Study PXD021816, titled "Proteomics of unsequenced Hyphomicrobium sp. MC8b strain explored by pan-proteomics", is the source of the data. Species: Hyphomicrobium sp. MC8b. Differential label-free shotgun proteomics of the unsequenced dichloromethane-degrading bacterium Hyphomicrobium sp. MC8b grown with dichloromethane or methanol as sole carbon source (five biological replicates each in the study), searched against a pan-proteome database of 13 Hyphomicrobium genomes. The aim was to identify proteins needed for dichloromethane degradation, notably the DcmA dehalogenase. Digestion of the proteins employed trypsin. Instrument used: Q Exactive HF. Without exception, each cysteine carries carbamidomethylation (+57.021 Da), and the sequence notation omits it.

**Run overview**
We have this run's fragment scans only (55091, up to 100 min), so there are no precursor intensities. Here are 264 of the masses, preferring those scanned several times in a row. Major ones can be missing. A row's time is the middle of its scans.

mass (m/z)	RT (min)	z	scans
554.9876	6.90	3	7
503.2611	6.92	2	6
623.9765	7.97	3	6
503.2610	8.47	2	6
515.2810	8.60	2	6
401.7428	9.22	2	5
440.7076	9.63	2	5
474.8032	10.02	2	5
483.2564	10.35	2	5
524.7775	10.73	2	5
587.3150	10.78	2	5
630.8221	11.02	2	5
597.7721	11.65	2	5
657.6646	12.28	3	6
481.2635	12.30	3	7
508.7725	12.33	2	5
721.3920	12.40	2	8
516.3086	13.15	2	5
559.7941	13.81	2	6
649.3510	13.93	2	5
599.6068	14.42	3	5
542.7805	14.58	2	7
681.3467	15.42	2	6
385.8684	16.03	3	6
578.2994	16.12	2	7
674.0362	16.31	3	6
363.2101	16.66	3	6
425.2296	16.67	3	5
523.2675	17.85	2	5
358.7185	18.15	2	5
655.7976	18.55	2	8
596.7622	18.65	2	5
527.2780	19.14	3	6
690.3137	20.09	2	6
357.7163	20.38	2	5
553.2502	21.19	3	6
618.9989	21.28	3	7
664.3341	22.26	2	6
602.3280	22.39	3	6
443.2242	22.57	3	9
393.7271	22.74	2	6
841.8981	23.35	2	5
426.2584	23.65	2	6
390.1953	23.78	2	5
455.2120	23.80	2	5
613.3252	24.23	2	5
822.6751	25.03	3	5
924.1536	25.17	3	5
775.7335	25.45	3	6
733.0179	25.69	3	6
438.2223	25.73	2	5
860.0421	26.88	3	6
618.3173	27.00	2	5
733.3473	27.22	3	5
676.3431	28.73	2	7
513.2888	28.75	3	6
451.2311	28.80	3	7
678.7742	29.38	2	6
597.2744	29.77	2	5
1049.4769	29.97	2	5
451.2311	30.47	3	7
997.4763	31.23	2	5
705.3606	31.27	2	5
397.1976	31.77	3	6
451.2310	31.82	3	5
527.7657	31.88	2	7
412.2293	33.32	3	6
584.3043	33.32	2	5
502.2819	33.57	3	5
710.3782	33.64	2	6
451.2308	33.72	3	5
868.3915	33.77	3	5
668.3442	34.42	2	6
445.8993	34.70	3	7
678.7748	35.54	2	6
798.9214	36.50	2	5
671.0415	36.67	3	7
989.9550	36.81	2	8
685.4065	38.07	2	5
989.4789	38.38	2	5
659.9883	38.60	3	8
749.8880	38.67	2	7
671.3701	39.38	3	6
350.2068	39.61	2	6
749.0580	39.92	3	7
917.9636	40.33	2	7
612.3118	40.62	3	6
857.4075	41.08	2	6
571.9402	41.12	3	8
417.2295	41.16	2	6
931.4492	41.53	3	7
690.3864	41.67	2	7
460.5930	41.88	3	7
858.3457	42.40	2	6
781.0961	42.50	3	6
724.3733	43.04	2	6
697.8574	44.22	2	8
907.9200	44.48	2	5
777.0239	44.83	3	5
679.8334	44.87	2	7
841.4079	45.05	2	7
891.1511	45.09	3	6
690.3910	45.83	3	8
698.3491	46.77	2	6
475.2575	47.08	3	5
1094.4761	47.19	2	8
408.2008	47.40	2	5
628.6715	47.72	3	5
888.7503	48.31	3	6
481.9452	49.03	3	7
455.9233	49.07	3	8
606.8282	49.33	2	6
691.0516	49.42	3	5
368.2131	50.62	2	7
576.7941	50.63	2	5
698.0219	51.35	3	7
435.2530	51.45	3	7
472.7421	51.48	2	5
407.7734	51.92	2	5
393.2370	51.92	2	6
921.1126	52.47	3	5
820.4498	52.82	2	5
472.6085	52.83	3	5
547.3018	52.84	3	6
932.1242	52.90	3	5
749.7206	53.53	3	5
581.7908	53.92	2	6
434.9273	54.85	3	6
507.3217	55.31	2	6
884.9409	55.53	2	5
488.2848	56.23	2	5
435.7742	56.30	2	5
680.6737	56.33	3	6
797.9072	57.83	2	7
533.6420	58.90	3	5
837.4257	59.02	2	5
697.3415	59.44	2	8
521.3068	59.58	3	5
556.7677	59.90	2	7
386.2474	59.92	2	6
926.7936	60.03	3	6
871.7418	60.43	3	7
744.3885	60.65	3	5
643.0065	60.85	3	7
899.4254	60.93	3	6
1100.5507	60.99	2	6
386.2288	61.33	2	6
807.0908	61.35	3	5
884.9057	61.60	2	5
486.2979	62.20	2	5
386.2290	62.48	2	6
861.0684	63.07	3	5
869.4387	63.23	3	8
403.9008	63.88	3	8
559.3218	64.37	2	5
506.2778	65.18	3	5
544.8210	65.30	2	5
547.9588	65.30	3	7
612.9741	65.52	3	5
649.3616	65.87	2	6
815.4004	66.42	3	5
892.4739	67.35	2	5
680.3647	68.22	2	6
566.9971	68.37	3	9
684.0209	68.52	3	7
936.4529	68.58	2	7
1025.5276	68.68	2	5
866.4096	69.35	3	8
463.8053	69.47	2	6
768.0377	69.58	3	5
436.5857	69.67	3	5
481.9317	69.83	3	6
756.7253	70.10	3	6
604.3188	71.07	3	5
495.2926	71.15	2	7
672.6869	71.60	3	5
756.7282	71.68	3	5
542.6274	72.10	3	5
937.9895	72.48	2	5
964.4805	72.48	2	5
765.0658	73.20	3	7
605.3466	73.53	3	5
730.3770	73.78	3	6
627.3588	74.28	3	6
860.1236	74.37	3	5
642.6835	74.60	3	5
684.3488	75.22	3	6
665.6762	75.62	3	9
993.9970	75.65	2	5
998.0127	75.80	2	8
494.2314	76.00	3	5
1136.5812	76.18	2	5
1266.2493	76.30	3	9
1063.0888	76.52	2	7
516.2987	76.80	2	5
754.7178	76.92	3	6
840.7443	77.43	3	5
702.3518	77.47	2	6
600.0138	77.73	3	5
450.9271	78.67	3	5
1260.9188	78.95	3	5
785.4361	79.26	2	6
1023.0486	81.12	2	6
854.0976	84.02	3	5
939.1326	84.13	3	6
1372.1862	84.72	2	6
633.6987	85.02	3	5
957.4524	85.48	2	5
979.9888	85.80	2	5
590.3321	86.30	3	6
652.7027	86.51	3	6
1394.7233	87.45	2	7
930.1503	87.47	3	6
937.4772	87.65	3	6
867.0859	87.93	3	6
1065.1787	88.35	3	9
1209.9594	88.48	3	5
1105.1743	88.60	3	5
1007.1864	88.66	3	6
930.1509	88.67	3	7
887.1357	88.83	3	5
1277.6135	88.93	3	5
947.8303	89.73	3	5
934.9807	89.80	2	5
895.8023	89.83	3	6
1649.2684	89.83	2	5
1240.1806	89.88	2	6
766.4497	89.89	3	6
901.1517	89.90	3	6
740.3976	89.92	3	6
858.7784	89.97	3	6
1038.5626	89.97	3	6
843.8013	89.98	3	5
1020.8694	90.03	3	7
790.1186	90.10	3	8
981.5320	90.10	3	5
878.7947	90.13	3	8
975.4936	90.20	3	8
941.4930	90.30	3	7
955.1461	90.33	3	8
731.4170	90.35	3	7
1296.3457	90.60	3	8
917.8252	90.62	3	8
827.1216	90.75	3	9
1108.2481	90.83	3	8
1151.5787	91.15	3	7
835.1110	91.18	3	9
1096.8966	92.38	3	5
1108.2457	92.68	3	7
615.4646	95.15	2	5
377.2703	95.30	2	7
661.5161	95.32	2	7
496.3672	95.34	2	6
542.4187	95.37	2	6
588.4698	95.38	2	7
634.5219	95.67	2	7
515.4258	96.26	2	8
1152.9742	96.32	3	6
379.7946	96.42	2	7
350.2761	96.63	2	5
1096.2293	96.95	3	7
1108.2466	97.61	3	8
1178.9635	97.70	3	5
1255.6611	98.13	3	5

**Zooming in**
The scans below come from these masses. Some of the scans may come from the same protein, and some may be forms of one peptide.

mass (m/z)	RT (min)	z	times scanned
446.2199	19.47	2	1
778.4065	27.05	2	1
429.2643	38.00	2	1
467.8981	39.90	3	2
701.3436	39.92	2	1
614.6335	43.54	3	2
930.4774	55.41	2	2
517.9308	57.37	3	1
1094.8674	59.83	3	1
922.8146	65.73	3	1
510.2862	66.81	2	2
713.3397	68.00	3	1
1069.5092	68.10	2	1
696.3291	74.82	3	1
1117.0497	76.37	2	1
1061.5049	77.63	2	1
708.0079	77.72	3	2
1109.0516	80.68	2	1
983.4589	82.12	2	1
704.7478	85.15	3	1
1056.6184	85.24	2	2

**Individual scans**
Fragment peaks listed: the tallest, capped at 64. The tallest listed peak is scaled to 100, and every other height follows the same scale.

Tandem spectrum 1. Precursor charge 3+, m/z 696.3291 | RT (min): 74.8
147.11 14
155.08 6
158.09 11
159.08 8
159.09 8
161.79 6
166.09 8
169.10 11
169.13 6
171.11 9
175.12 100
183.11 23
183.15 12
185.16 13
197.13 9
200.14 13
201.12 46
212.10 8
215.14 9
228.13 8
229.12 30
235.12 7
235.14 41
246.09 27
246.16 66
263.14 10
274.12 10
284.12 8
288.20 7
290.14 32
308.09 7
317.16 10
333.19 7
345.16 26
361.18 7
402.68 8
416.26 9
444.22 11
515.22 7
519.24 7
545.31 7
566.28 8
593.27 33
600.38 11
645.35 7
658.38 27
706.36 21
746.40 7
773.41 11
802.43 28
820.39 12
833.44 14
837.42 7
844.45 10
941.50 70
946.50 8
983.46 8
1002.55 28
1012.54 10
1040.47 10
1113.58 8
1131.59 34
Putative peptide: GGMVVICAGTTGYNLTMDAR (high)
Ions assigned:
158.09,y1-NH3
175.12,y1
246.09,b3
246.16,y2
317.16,a4
345.16,b4
361.18,y3
444.22,b5
593.27,y5
706.36,y6
820.39,y7
983.46,y8
1040.47,y9

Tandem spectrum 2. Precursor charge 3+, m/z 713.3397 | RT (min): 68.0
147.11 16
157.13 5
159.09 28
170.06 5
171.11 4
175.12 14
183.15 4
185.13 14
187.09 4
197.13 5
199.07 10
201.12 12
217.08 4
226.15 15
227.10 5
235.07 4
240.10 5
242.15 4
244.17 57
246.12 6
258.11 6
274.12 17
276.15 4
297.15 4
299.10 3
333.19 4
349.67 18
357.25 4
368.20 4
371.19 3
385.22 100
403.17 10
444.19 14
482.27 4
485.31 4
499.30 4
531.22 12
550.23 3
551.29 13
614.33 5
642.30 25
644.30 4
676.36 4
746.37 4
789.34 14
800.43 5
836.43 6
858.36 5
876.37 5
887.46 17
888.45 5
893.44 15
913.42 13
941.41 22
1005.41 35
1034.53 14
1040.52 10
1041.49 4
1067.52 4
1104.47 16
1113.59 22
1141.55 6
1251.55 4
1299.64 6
Putative peptide: RIDPCM[Oxidation]SEVFSWEQIPK (high)
Ions assigned:
147.11,y1
159.09,immonium W
199.07,internal SE-H2O
217.08,internal SE
226.15,y2-H2O
235.07,internal M[Oxidation]S
240.10,internal EQ-H2O
242.15,internal QI
244.17,y2
246.12,internal SW-CO
258.11,internal EQ
274.12,internal SW
357.25,y3
368.20,b3-NH3
371.19,internal EQI
385.22,b3
444.19,internal WEQ
482.27,b4
485.31,y4
531.22,internal SWEQ
550.23,internal FSWE
642.30,b5
789.34,b6
800.43,y6
858.36,b7-H2O
876.37,b7
887.46,y7
941.41,b8-CH4SO
1005.41,b8
1034.53,y8
1104.47,b9
1251.55,b10

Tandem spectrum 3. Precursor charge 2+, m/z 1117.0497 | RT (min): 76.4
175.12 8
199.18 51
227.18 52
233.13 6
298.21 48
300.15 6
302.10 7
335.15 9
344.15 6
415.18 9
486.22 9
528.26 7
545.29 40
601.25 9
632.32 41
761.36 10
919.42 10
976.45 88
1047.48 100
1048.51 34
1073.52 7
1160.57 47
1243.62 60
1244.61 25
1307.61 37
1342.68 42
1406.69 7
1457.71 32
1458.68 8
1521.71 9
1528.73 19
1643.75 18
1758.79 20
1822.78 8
Putative peptide: not identified

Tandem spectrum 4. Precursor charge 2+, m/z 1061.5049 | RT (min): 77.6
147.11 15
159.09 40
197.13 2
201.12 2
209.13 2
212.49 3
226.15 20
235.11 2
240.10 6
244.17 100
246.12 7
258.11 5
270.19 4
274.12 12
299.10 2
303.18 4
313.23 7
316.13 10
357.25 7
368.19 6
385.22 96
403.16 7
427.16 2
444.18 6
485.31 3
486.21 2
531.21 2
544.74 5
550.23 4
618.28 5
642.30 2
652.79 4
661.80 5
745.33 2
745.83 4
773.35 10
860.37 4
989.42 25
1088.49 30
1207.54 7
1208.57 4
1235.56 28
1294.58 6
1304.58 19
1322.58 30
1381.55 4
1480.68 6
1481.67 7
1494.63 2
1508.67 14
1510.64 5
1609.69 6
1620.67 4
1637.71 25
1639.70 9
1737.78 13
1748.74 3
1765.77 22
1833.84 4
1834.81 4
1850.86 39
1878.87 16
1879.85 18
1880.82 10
Against scan 2, the neutral mass is about 16.00 Da lighter. The peaks in common include scan 2's b3, b5, y1, y2, y3 and y4. Shifted by that mass: scan 2's b6 to 773.35, b7 to 860.37, b8 to 989.42, b9 to 1088.49, b10 to 1235.56.
Putative peptide: RIDPCMSEVFSWEQIPK (high)
Ions assigned:
147.11,y1
159.09,immonium W
226.15,y2-H2O
235.11,internal FS
240.10,internal EQ-H2O
244.17,y2
246.12,internal SW-CO
258.11,internal EQ
270.19,b2
274.12,internal SW
316.13,internal WE
357.25,y3
368.19,b3-NH3
385.22,b3
444.18,internal WEQ
485.31,y4
486.21,b8-H2O^2
544.74,b9^2
550.23,internal FSWE
618.28,b10^2
642.30,b5
652.79,b11-H2O^2
661.80,b11^2
745.83,b12-H2O^2
773.35,b6
860.37,b7
989.42,b8
1088.49,b9
1235.56,b10
1304.58,b11-H2O
1322.58,b11
1508.67,b12
1620.67,b13-NH3
1637.71,b13
1737.78,y14
1748.74,b14-NH3
1765.77,b14
1834.81,y15-H2O
1850.86,a15
1878.87,b15

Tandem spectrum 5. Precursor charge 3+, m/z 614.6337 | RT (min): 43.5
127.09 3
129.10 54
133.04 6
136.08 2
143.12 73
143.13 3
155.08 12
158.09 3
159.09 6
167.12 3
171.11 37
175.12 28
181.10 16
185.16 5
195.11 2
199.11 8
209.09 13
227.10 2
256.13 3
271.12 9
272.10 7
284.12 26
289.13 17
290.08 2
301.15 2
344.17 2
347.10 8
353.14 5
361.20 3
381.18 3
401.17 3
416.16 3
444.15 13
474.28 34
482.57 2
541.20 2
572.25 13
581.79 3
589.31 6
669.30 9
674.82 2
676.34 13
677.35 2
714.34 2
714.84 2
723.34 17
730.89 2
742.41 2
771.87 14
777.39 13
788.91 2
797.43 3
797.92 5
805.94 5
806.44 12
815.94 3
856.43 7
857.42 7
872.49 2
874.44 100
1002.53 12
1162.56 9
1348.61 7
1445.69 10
Putative peptide: AVEPPGECKPTSEVWR (high)
Ions assigned:
127.09,internal PG-CO
133.04,immonium C(cam)
143.12,a2
155.08,internal PG
158.09,y1-NH3
159.09,immonium W
167.12,internal PP-CO
171.11,b2
175.12,y1
181.10,internal PT-H2O
195.11,internal PP
199.11,internal PT
209.09,internal EP-H2O
227.10,internal EP
284.12,internal PGE
289.13,internal CK
290.08,internal EC
344.17,y2-NH3
347.10,internal GEC
361.20,y2
381.18,internal EPPG
444.15,internal PGEC
572.25,internal PGECK
581.79,y9^2
589.31,y4
669.30,internal PPGECK
674.82,y11^2
676.34,y5
714.34,y12-H2O^2
714.84,y12-NH3^2
723.34,y12^2
771.87,y13^2
777.39,y6
856.43,y7-H2O
857.42,y7-NH3
874.44,y7
1002.53,y8
1162.56,y9
1348.61,y11
1445.69,y12

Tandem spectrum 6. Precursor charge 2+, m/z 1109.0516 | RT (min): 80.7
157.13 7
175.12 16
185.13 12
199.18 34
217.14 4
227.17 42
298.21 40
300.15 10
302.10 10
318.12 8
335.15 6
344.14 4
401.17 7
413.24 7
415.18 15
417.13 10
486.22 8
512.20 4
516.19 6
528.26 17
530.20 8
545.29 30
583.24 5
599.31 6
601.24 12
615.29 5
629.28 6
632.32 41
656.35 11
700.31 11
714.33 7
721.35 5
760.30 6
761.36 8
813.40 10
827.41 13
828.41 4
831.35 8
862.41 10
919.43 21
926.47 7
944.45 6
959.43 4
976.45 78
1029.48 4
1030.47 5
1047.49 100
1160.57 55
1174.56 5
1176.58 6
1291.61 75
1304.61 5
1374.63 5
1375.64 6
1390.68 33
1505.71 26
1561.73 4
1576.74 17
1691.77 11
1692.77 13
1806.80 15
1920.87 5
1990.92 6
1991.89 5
Putative peptide: no reliable match

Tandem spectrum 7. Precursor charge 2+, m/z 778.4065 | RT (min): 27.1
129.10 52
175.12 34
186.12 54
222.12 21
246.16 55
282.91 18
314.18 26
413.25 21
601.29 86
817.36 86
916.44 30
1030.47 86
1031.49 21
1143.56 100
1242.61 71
Putative peptide: not identified

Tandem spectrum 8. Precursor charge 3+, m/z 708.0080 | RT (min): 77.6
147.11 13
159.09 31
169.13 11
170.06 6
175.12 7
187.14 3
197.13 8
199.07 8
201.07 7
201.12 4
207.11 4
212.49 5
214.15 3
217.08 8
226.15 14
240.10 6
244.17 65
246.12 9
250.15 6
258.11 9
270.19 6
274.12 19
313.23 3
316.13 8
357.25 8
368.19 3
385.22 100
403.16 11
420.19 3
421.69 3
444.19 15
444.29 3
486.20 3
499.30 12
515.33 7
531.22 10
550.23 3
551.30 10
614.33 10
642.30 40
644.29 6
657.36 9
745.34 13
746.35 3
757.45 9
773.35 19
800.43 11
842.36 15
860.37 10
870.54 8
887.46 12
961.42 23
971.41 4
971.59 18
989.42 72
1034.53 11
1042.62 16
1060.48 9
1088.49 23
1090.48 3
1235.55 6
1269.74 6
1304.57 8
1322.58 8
Same neutral mass as scan 4, at another charge and at about the same time. Recurring here: scan 4's b7, b8, b9, b10, b11, y1, y2 and y3.
Putative peptide: RIDPCMSEVFSWEQIPK (high)
Ions assigned:
147.11,y1
159.09,immonium W
199.07,internal SE-H2O
217.08,internal SE
226.15,y2-H2O
240.10,internal EQ-H2O
244.17,y2
246.12,internal SW-CO
258.11,internal EQ
270.19,b2
274.12,internal SW
316.13,internal WE
357.25,y3
368.19,b3-NH3
385.22,b3
421.69,b7-H2O^2
444.19,internal WEQ
486.20,b8-H2O^2
531.22,internal SWEQ
550.23,internal FSWE
642.30,b5
773.35,b6
800.43,y6
842.36,b7-H2O
860.37,b7
887.46,y7
961.42,a8
971.41,b8-H2O
989.42,b8
1034.53,y8
1060.48,a9
1088.49,b9
1235.55,b10
1304.57,b11-H2O
1322.58,b11

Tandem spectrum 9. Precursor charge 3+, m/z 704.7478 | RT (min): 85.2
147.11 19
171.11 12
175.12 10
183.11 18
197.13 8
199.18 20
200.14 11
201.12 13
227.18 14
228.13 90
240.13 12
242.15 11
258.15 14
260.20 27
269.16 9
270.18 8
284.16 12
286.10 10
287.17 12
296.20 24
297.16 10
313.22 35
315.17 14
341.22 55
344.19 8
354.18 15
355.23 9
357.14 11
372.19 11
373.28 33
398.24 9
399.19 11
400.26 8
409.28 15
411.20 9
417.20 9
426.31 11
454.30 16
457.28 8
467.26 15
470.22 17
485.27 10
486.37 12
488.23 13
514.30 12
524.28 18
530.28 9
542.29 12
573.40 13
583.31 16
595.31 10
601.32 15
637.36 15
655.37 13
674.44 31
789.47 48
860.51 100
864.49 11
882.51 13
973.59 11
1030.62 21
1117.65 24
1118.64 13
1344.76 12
Putative peptide: AGVLIGSGIGGLSGIADTSILLK (high)
Ions assigned:
147.11,y1
171.11,internal IG
183.11,internal LS-H2O
199.18,internal LI-CO
200.14,a3
201.12,internal LS
227.18,internal LI
228.13,b3
240.13,internal IGS-H2O
242.15,internal GIA
258.15,internal IGS
260.20,y2
270.18,internal GVL
313.22,a4
315.17,internal IGSG
341.22,b4
373.28,y3
417.20,internal DTSI
426.31,a5
454.30,b5
486.37,y4
573.40,y5
637.36,b8-H2O
655.37,b8
674.44,y6
789.47,y7
860.51,y8
864.49,b11-H2O
882.51,b11
973.59,y9
1030.62,y10
1117.65,y11
1344.76,y14

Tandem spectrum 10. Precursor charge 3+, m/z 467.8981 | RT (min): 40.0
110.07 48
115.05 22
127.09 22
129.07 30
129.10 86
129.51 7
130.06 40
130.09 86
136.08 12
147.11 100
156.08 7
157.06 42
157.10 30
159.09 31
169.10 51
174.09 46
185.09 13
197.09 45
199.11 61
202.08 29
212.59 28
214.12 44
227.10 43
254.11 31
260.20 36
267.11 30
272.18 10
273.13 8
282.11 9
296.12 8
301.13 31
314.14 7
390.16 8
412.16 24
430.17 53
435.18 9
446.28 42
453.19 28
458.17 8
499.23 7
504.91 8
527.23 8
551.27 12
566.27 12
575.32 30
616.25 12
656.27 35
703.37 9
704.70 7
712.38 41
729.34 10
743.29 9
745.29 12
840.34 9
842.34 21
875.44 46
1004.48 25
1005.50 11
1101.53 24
Putative peptide: VNSPEYHEWLK (high)
Ions assigned:
110.07,immonium H
129.10,y1-H2O
130.09,y1-NH3
136.08,immonium Y
147.11,y1
159.09,immonium W
197.09,b2-NH3
214.12,b2
260.20,y2
390.16,internal PEY
412.16,internal EYH-H2O
430.17,internal EYH
435.18,internal HEW-H2O
446.28,y3
453.19,internal HEW
527.23,internal PEYH
551.27,y8^2
566.27,internal HEWL
575.32,y4
616.25,internal YHEW
656.27,internal PEYHE
712.38,y5
842.34,internal PEYHEW
875.44,y6
1004.48,y7
1101.53,y8

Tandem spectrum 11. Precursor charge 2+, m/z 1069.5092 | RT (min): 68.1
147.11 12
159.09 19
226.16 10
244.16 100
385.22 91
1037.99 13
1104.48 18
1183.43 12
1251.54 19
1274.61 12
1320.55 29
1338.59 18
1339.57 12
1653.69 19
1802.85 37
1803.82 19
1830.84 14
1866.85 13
The same neutral mass as scan 2, at another charge and at about the same time. The peaks in common include that scan's b3, b9, b10, y1 and y2.
Putative peptide: RIDPCM[Oxidation]SEVFSWEQIPK (fairly high)
Ions assigned:
147.11,y1
159.09,immonium W
226.16,y2-H2O
244.16,y2
385.22,b3
1104.48,b9
1251.54,b10
1320.55,b11-H2O
1338.59,b11
1653.69,b13
1830.84,b15-CH4SO

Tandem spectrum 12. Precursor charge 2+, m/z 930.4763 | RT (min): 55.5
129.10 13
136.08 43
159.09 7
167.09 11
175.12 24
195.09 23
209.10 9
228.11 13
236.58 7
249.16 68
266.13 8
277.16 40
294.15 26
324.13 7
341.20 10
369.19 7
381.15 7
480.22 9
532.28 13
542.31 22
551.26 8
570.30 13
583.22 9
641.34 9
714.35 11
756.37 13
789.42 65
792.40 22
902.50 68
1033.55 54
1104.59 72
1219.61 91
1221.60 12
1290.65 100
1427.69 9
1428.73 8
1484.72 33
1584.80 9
Putative peptide: unknown

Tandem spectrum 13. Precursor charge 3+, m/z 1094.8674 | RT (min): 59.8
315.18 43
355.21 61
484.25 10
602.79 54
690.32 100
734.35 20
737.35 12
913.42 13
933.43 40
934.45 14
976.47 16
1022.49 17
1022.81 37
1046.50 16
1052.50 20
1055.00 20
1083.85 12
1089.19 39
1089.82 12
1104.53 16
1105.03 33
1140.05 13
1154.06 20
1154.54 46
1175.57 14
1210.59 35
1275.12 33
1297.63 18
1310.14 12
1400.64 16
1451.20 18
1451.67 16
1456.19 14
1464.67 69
Putative peptide: ASRPYDKDRDGFVMGEGAGVVVLESYEHAK (fairly high)
Ions assigned:
315.18,b3
355.21,y3
484.25,y4
602.79,b10^2
690.32,b6
734.35,y6
933.43,b8
976.47,y8
1046.50,b20-NH3^2
1055.00,b20^2
1089.19,precursor-NH3^3
1104.53,b21^2
1105.03,b21^2 iso1
1154.06,b22^2
1175.57,y22^2
1210.59,b23^2
1275.12,b24^2
1310.14,b25-NH3^2
1456.19,b27-NH3^2
1464.67,b27^2

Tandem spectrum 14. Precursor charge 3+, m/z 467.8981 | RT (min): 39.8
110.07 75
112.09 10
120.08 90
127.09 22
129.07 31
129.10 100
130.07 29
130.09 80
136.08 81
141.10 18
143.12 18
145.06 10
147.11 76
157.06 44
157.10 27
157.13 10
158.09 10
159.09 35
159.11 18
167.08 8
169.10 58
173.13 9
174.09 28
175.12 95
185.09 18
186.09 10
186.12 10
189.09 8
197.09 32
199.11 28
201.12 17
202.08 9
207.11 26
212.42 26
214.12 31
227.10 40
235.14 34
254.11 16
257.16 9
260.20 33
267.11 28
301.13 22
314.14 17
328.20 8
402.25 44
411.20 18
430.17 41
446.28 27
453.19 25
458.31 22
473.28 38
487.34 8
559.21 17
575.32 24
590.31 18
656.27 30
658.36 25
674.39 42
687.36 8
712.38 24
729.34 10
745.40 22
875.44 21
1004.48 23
Same precursor as scan 10 and at about the same time. Shared peaks include scan 10's b2, y1, y2, y3, y4, y5, y6 and y7.
Putative peptide: VNSPEYHEWLK (high)
Ions assigned:
110.07,immonium H
129.10,y1-H2O
130.09,y1-NH3
136.08,immonium Y
147.11,y1
159.09,immonium W
186.12,a2
197.09,b2-NH3
214.12,b2
260.20,y2
314.14,internal SPE
430.17,internal EYH
446.28,y3
453.19,internal HEW
559.21,internal EYHE
575.32,y4
656.27,internal PEYHE
712.38,y5
875.44,y6
1004.48,y7

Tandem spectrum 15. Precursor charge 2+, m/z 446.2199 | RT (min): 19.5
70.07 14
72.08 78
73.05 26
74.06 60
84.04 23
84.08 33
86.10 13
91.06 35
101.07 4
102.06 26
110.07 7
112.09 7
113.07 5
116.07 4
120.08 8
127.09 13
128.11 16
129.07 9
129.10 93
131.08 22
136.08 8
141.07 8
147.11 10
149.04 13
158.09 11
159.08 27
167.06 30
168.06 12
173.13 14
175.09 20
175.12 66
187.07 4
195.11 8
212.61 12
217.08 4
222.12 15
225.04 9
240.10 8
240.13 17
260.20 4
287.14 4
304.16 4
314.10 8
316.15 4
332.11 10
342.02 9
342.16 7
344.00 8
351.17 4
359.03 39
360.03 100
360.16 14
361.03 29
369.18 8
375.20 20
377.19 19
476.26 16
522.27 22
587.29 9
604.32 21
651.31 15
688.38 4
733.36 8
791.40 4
Putative peptide: TGGFPGAER (low)
Ions assigned:
70.07,immonium P
74.06,a1
84.04,immonium E-H2O
102.06,immonium E
112.09,immonium R-NH3
120.08,immonium F
131.08,a2
141.07,b2-H2O
158.09,y1-NH3
159.08,b2
175.12,y1
287.14,y2-NH3
304.16,y2
375.20,y3
733.36,y7

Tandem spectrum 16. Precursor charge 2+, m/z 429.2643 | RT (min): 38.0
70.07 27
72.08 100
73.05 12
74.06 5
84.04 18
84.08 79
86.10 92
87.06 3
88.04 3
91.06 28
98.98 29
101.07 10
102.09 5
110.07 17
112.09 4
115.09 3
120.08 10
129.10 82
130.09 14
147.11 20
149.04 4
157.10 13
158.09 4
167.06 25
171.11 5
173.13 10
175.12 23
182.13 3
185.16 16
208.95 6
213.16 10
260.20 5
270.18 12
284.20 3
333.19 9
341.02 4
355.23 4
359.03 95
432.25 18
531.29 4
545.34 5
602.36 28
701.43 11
Putative peptide: GVVGLVASR (high)
Ions assigned:
72.08,immonium V
86.10,immonium L/I
112.09,immonium R-NH3
129.10,a2
157.10,b2
158.09,y1-NH3
171.11,internal GL
175.12,y1
185.16,internal LV-CO
213.16,internal LV
270.18,internal VGL
284.20,internal LVA
333.19,y3
432.25,y4
545.34,y5
602.36,y6
701.43,y7

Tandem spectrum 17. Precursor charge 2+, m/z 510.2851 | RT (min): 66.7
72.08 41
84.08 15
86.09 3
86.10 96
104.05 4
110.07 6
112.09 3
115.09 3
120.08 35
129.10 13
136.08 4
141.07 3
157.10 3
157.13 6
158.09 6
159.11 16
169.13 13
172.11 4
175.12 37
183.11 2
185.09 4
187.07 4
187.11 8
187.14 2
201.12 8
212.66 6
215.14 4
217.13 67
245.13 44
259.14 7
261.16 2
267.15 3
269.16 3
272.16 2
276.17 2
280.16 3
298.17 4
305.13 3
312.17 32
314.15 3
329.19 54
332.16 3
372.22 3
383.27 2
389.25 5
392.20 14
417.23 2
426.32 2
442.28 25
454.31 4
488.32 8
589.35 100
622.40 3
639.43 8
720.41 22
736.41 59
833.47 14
Putative peptide: VSPFFIPGR (fairly high)
Ions assigned:
72.08,immonium V
86.10,immonium L/I
112.09,immonium R-NH3
120.08,immonium F
157.10,internal SP-CO
158.09,y1-NH3
159.11,a2
175.12,y1
185.09,internal SP
187.11,b2
217.13,internal PF-CO
245.13,internal PF
261.16,internal FI
312.17,y3-NH3
314.15,internal SPF-H2O
329.19,y3
332.16,internal SPF
392.20,internal PFF
417.23,y7^2
442.28,y4
589.35,y5
736.41,y6
833.47,y7

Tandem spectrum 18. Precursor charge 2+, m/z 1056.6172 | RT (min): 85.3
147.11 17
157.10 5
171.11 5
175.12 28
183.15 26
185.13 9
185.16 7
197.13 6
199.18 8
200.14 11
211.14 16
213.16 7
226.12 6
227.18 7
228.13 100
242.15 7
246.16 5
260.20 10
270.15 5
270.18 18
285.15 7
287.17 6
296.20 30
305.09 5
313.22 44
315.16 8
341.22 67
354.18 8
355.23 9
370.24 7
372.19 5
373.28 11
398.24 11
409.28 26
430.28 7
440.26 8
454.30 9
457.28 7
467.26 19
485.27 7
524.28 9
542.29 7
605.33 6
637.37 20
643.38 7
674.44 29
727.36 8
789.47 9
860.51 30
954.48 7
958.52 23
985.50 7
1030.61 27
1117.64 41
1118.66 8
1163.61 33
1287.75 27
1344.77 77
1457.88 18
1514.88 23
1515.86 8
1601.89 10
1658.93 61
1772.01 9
Same neutral mass as scan 9, at another charge and at about the same time. Recurring here: that scan's y2, y3, y6, y7, y8, y10, y11 and y14.
Putative peptide: AGVLIGSGIGGLSGIADTSILLK (high)
Ions assigned:
147.11,y1
157.10,internal GV
171.11,internal IG
185.13,internal IA
185.16,internal VL-CO
199.18,internal LI-CO
200.14,a3
213.16,internal VL
227.18,internal LI
228.13,b3
242.15,internal GIA
260.20,y2
270.18,internal GVL
285.15,internal GIGG
313.22,a4
315.16,internal IGSG
341.22,b4
373.28,y3
454.30,b5
637.37,b8-H2O
674.44,y6
789.47,y7
860.51,y8
1030.61,y10
1117.64,y11
1287.75,y13
1344.77,y14
1514.88,y16
1601.89,y17
1658.93,y18
1772.01,y19

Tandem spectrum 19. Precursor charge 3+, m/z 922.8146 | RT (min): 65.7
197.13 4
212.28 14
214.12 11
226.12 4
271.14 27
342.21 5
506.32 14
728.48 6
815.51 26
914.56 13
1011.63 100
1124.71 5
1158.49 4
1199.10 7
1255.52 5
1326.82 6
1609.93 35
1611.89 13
Putative peptide: GVNVDCVFEHPGETTIPVSVQVVKR (fairly high)
Ions assigned:
197.13,internal PV
214.12,internal VN
271.14,b3
506.32,y9^2
728.48,y6
815.51,y7
914.56,y8
1011.63,y9
1124.71,y10
1199.10,y21^2
1326.82,y12
1609.93,y15

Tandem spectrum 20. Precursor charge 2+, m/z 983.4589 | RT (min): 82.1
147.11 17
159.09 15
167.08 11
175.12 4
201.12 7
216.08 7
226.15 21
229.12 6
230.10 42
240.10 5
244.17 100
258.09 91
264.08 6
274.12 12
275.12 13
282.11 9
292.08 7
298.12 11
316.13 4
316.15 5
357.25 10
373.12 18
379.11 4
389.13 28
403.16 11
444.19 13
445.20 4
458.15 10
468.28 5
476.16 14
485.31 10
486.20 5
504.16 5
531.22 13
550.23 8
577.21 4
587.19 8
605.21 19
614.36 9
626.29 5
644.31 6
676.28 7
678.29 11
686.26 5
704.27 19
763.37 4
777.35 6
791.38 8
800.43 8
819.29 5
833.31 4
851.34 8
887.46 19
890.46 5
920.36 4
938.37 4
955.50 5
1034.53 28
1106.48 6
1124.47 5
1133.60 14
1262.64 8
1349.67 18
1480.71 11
Compared with scan 4, this peptide measures about 156.09 Da lighter. The peaks in common include scan 4's y1, y2, y3 and y4. Moved by the same mass: that scan's b5 to 486.20 (b4 here), b7 to 704.27 (b6 here).
Putative peptide: IDPCMSEVFSWEQIPK (high)
Ions assigned:
147.11,y1
159.09,immonium W
201.12,a2
226.15,y2-H2O
229.12,b2
244.17,y2
316.15,internal SEV
357.25,y3
373.12,internal DPC
379.11,internal CMS
389.13,internal PCM
444.19,internal WEQ
468.28,y4-NH3
476.16,internal PCMS
485.31,y4
486.20,b4
504.16,internal DPCM
531.22,internal SWEQ
550.23,internal FSWE
605.21,internal PCMSE
614.36,y5
676.28,a6
686.26,b6-H2O
704.27,b6
800.43,y6
887.46,y7
1034.53,y8
1133.60,y9
1262.64,y10
1349.67,y11
1480.71,y12

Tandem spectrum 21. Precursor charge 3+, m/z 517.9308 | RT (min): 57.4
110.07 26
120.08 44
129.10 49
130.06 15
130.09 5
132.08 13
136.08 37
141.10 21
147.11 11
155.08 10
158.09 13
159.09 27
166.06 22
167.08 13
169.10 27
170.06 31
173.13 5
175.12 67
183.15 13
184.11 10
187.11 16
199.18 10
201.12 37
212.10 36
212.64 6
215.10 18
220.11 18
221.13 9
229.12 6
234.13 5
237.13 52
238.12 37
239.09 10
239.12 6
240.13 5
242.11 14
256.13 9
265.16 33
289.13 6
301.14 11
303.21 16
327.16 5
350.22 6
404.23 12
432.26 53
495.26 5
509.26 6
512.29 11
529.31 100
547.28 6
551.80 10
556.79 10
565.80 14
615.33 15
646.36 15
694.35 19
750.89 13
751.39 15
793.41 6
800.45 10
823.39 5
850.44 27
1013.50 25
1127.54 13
Putative peptide: VDLPNYGVFDEKR (high)
Ions assigned:
120.08,immonium F
136.08,immonium Y
158.09,y1-NH3
175.12,y1
187.11,a2
215.10,b2
303.21,y2
432.26,y3
547.28,y4
694.35,y5
793.41,y6
850.44,y7
1013.50,y8
1127.54,y9

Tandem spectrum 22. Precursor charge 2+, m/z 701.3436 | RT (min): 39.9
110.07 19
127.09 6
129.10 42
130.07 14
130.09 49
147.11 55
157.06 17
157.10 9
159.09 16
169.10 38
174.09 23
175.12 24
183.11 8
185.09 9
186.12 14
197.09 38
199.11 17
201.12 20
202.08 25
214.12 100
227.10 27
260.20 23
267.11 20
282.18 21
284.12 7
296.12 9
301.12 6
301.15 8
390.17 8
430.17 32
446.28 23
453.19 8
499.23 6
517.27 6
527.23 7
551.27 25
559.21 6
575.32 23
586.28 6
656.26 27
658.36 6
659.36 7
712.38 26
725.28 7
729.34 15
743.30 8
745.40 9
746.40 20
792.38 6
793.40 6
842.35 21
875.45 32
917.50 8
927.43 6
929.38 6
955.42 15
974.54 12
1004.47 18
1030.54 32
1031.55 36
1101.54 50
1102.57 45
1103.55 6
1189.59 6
The same neutral mass as scan 10, at another charge and at about the same time. Shared peaks include scan 10's y2, y3, y4, y5, y6, y7, y8 and y8^2.
Putative peptide: VNSPEYHEWLK (high)
Ions assigned:
110.07,immonium H
129.10,y1-H2O
130.09,y1-NH3
147.11,y1
157.10,internal SP-CO
159.09,immonium W
174.09,internal NS-CO
185.09,internal SP
186.12,a2
197.09,b2-NH3
199.11,internal PE-CO
202.08,internal NS
214.12,b2
227.10,internal PE
260.20,y2
267.11,internal HE
284.12,b3-NH3
301.15,b3
390.17,internal PEY
430.17,internal EYH
446.28,y3
453.19,internal HEW
527.23,internal PEYH
551.27,y8^2
575.32,y4
656.26,internal PEYHE
712.38,y5
842.35,internal PEYHEW
875.45,y6
1004.47,y7
1101.54,y8

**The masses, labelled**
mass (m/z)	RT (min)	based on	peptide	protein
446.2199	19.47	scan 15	TGGFPGAER (uncertain)	-
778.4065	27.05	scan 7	no label	-
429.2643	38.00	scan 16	GVVGLVASR	Single-stranded-DNA-specific exonuclease RecJ (N0BBZ0)
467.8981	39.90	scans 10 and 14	VNSPEYHEWLK	Crotonyl-CoA carboxylase/reductase (A0A1I7MTN1)
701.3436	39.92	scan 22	VNSPEYHEWLK	Crotonyl-CoA carboxylase/reductase (A0A1I7MTN1)
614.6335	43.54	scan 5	AVEPPGECKPTSEVWR	-
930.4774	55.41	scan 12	no label	-
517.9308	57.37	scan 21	VDLPNYGVFDEKR	nadE
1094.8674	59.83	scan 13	ASRPYDKDRDGFVMGEGAGVVVLESYEHAK	a variant or close relative of 3-oxoacyl-[acyl-carrier-protein] synthase 2 (A0A1I7NWC0)
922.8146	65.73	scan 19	GVNVDCVFEHPGETTIPVSVQVVKR	Crotonyl-CoA carboxylase/reductase (A0A1I7MTN1)
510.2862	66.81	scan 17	VSPFFIPGR	3-oxoacyl-[acyl-carrier-protein] synthase 2 (A0A1I7NWC0)
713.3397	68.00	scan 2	RIDPCM[Oxidation]SEVFSWEQIPK	Crotonyl-CoA carboxylase/reductase (A0A1I7MTN1)
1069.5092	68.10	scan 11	RIDPCM[Oxidation]SEVFSWEQIPK	Crotonyl-CoA carboxylase/reductase (A0A1I7MTN1)
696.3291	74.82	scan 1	GGMVVICAGTTGYNLTMDAR	Crotonyl-CoA carboxylase/reductase (A0A1I7MTN1)
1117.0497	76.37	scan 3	no label	-
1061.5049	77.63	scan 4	RIDPCMSEVFSWEQIPK	Crotonyl-CoA carboxylase/reductase (A0A1I7MTN1)
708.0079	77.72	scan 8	RIDPCMSEVFSWEQIPK	Crotonyl-CoA carboxylase/reductase (A0A1I7MTN1)
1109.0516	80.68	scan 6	no label	-
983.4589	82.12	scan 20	IDPCMSEVFSWEQIPK	Crotonyl-CoA carboxylase/reductase (A0A1I7MTN1)
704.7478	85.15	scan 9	AGVLIGSGIGGLSGIADTSILLK	3-oxoacyl-[acyl-carrier-protein] synthase 2 (A0A1I7NWC0)
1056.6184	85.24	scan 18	AGVLIGSGIGGLSGIADTSILLK	3-oxoacyl-[acyl-carrier-protein] synthase 2 (A0A1I7NWC0)

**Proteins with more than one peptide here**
- Scans 1, 2, 4, 8, 10, 11, 14, 19, 20 and 22: 5 peptides of Crotonyl-CoA carboxylase/reductase (SAMN04488557_0099, A0A1I7MTN1, Hyphomicrobium facile). These scans cover residues 280-290, 306-350 and 381-397 of its 437 residues.
- Scans 9, 13, 17 and 18: 3 peptides of 3-oxoacyl-[acyl-carrier-protein] synthase 2 (SAMN04488557_3993, A0A1I7NWC0, Hyphomicrobium facile) or of its close relatives.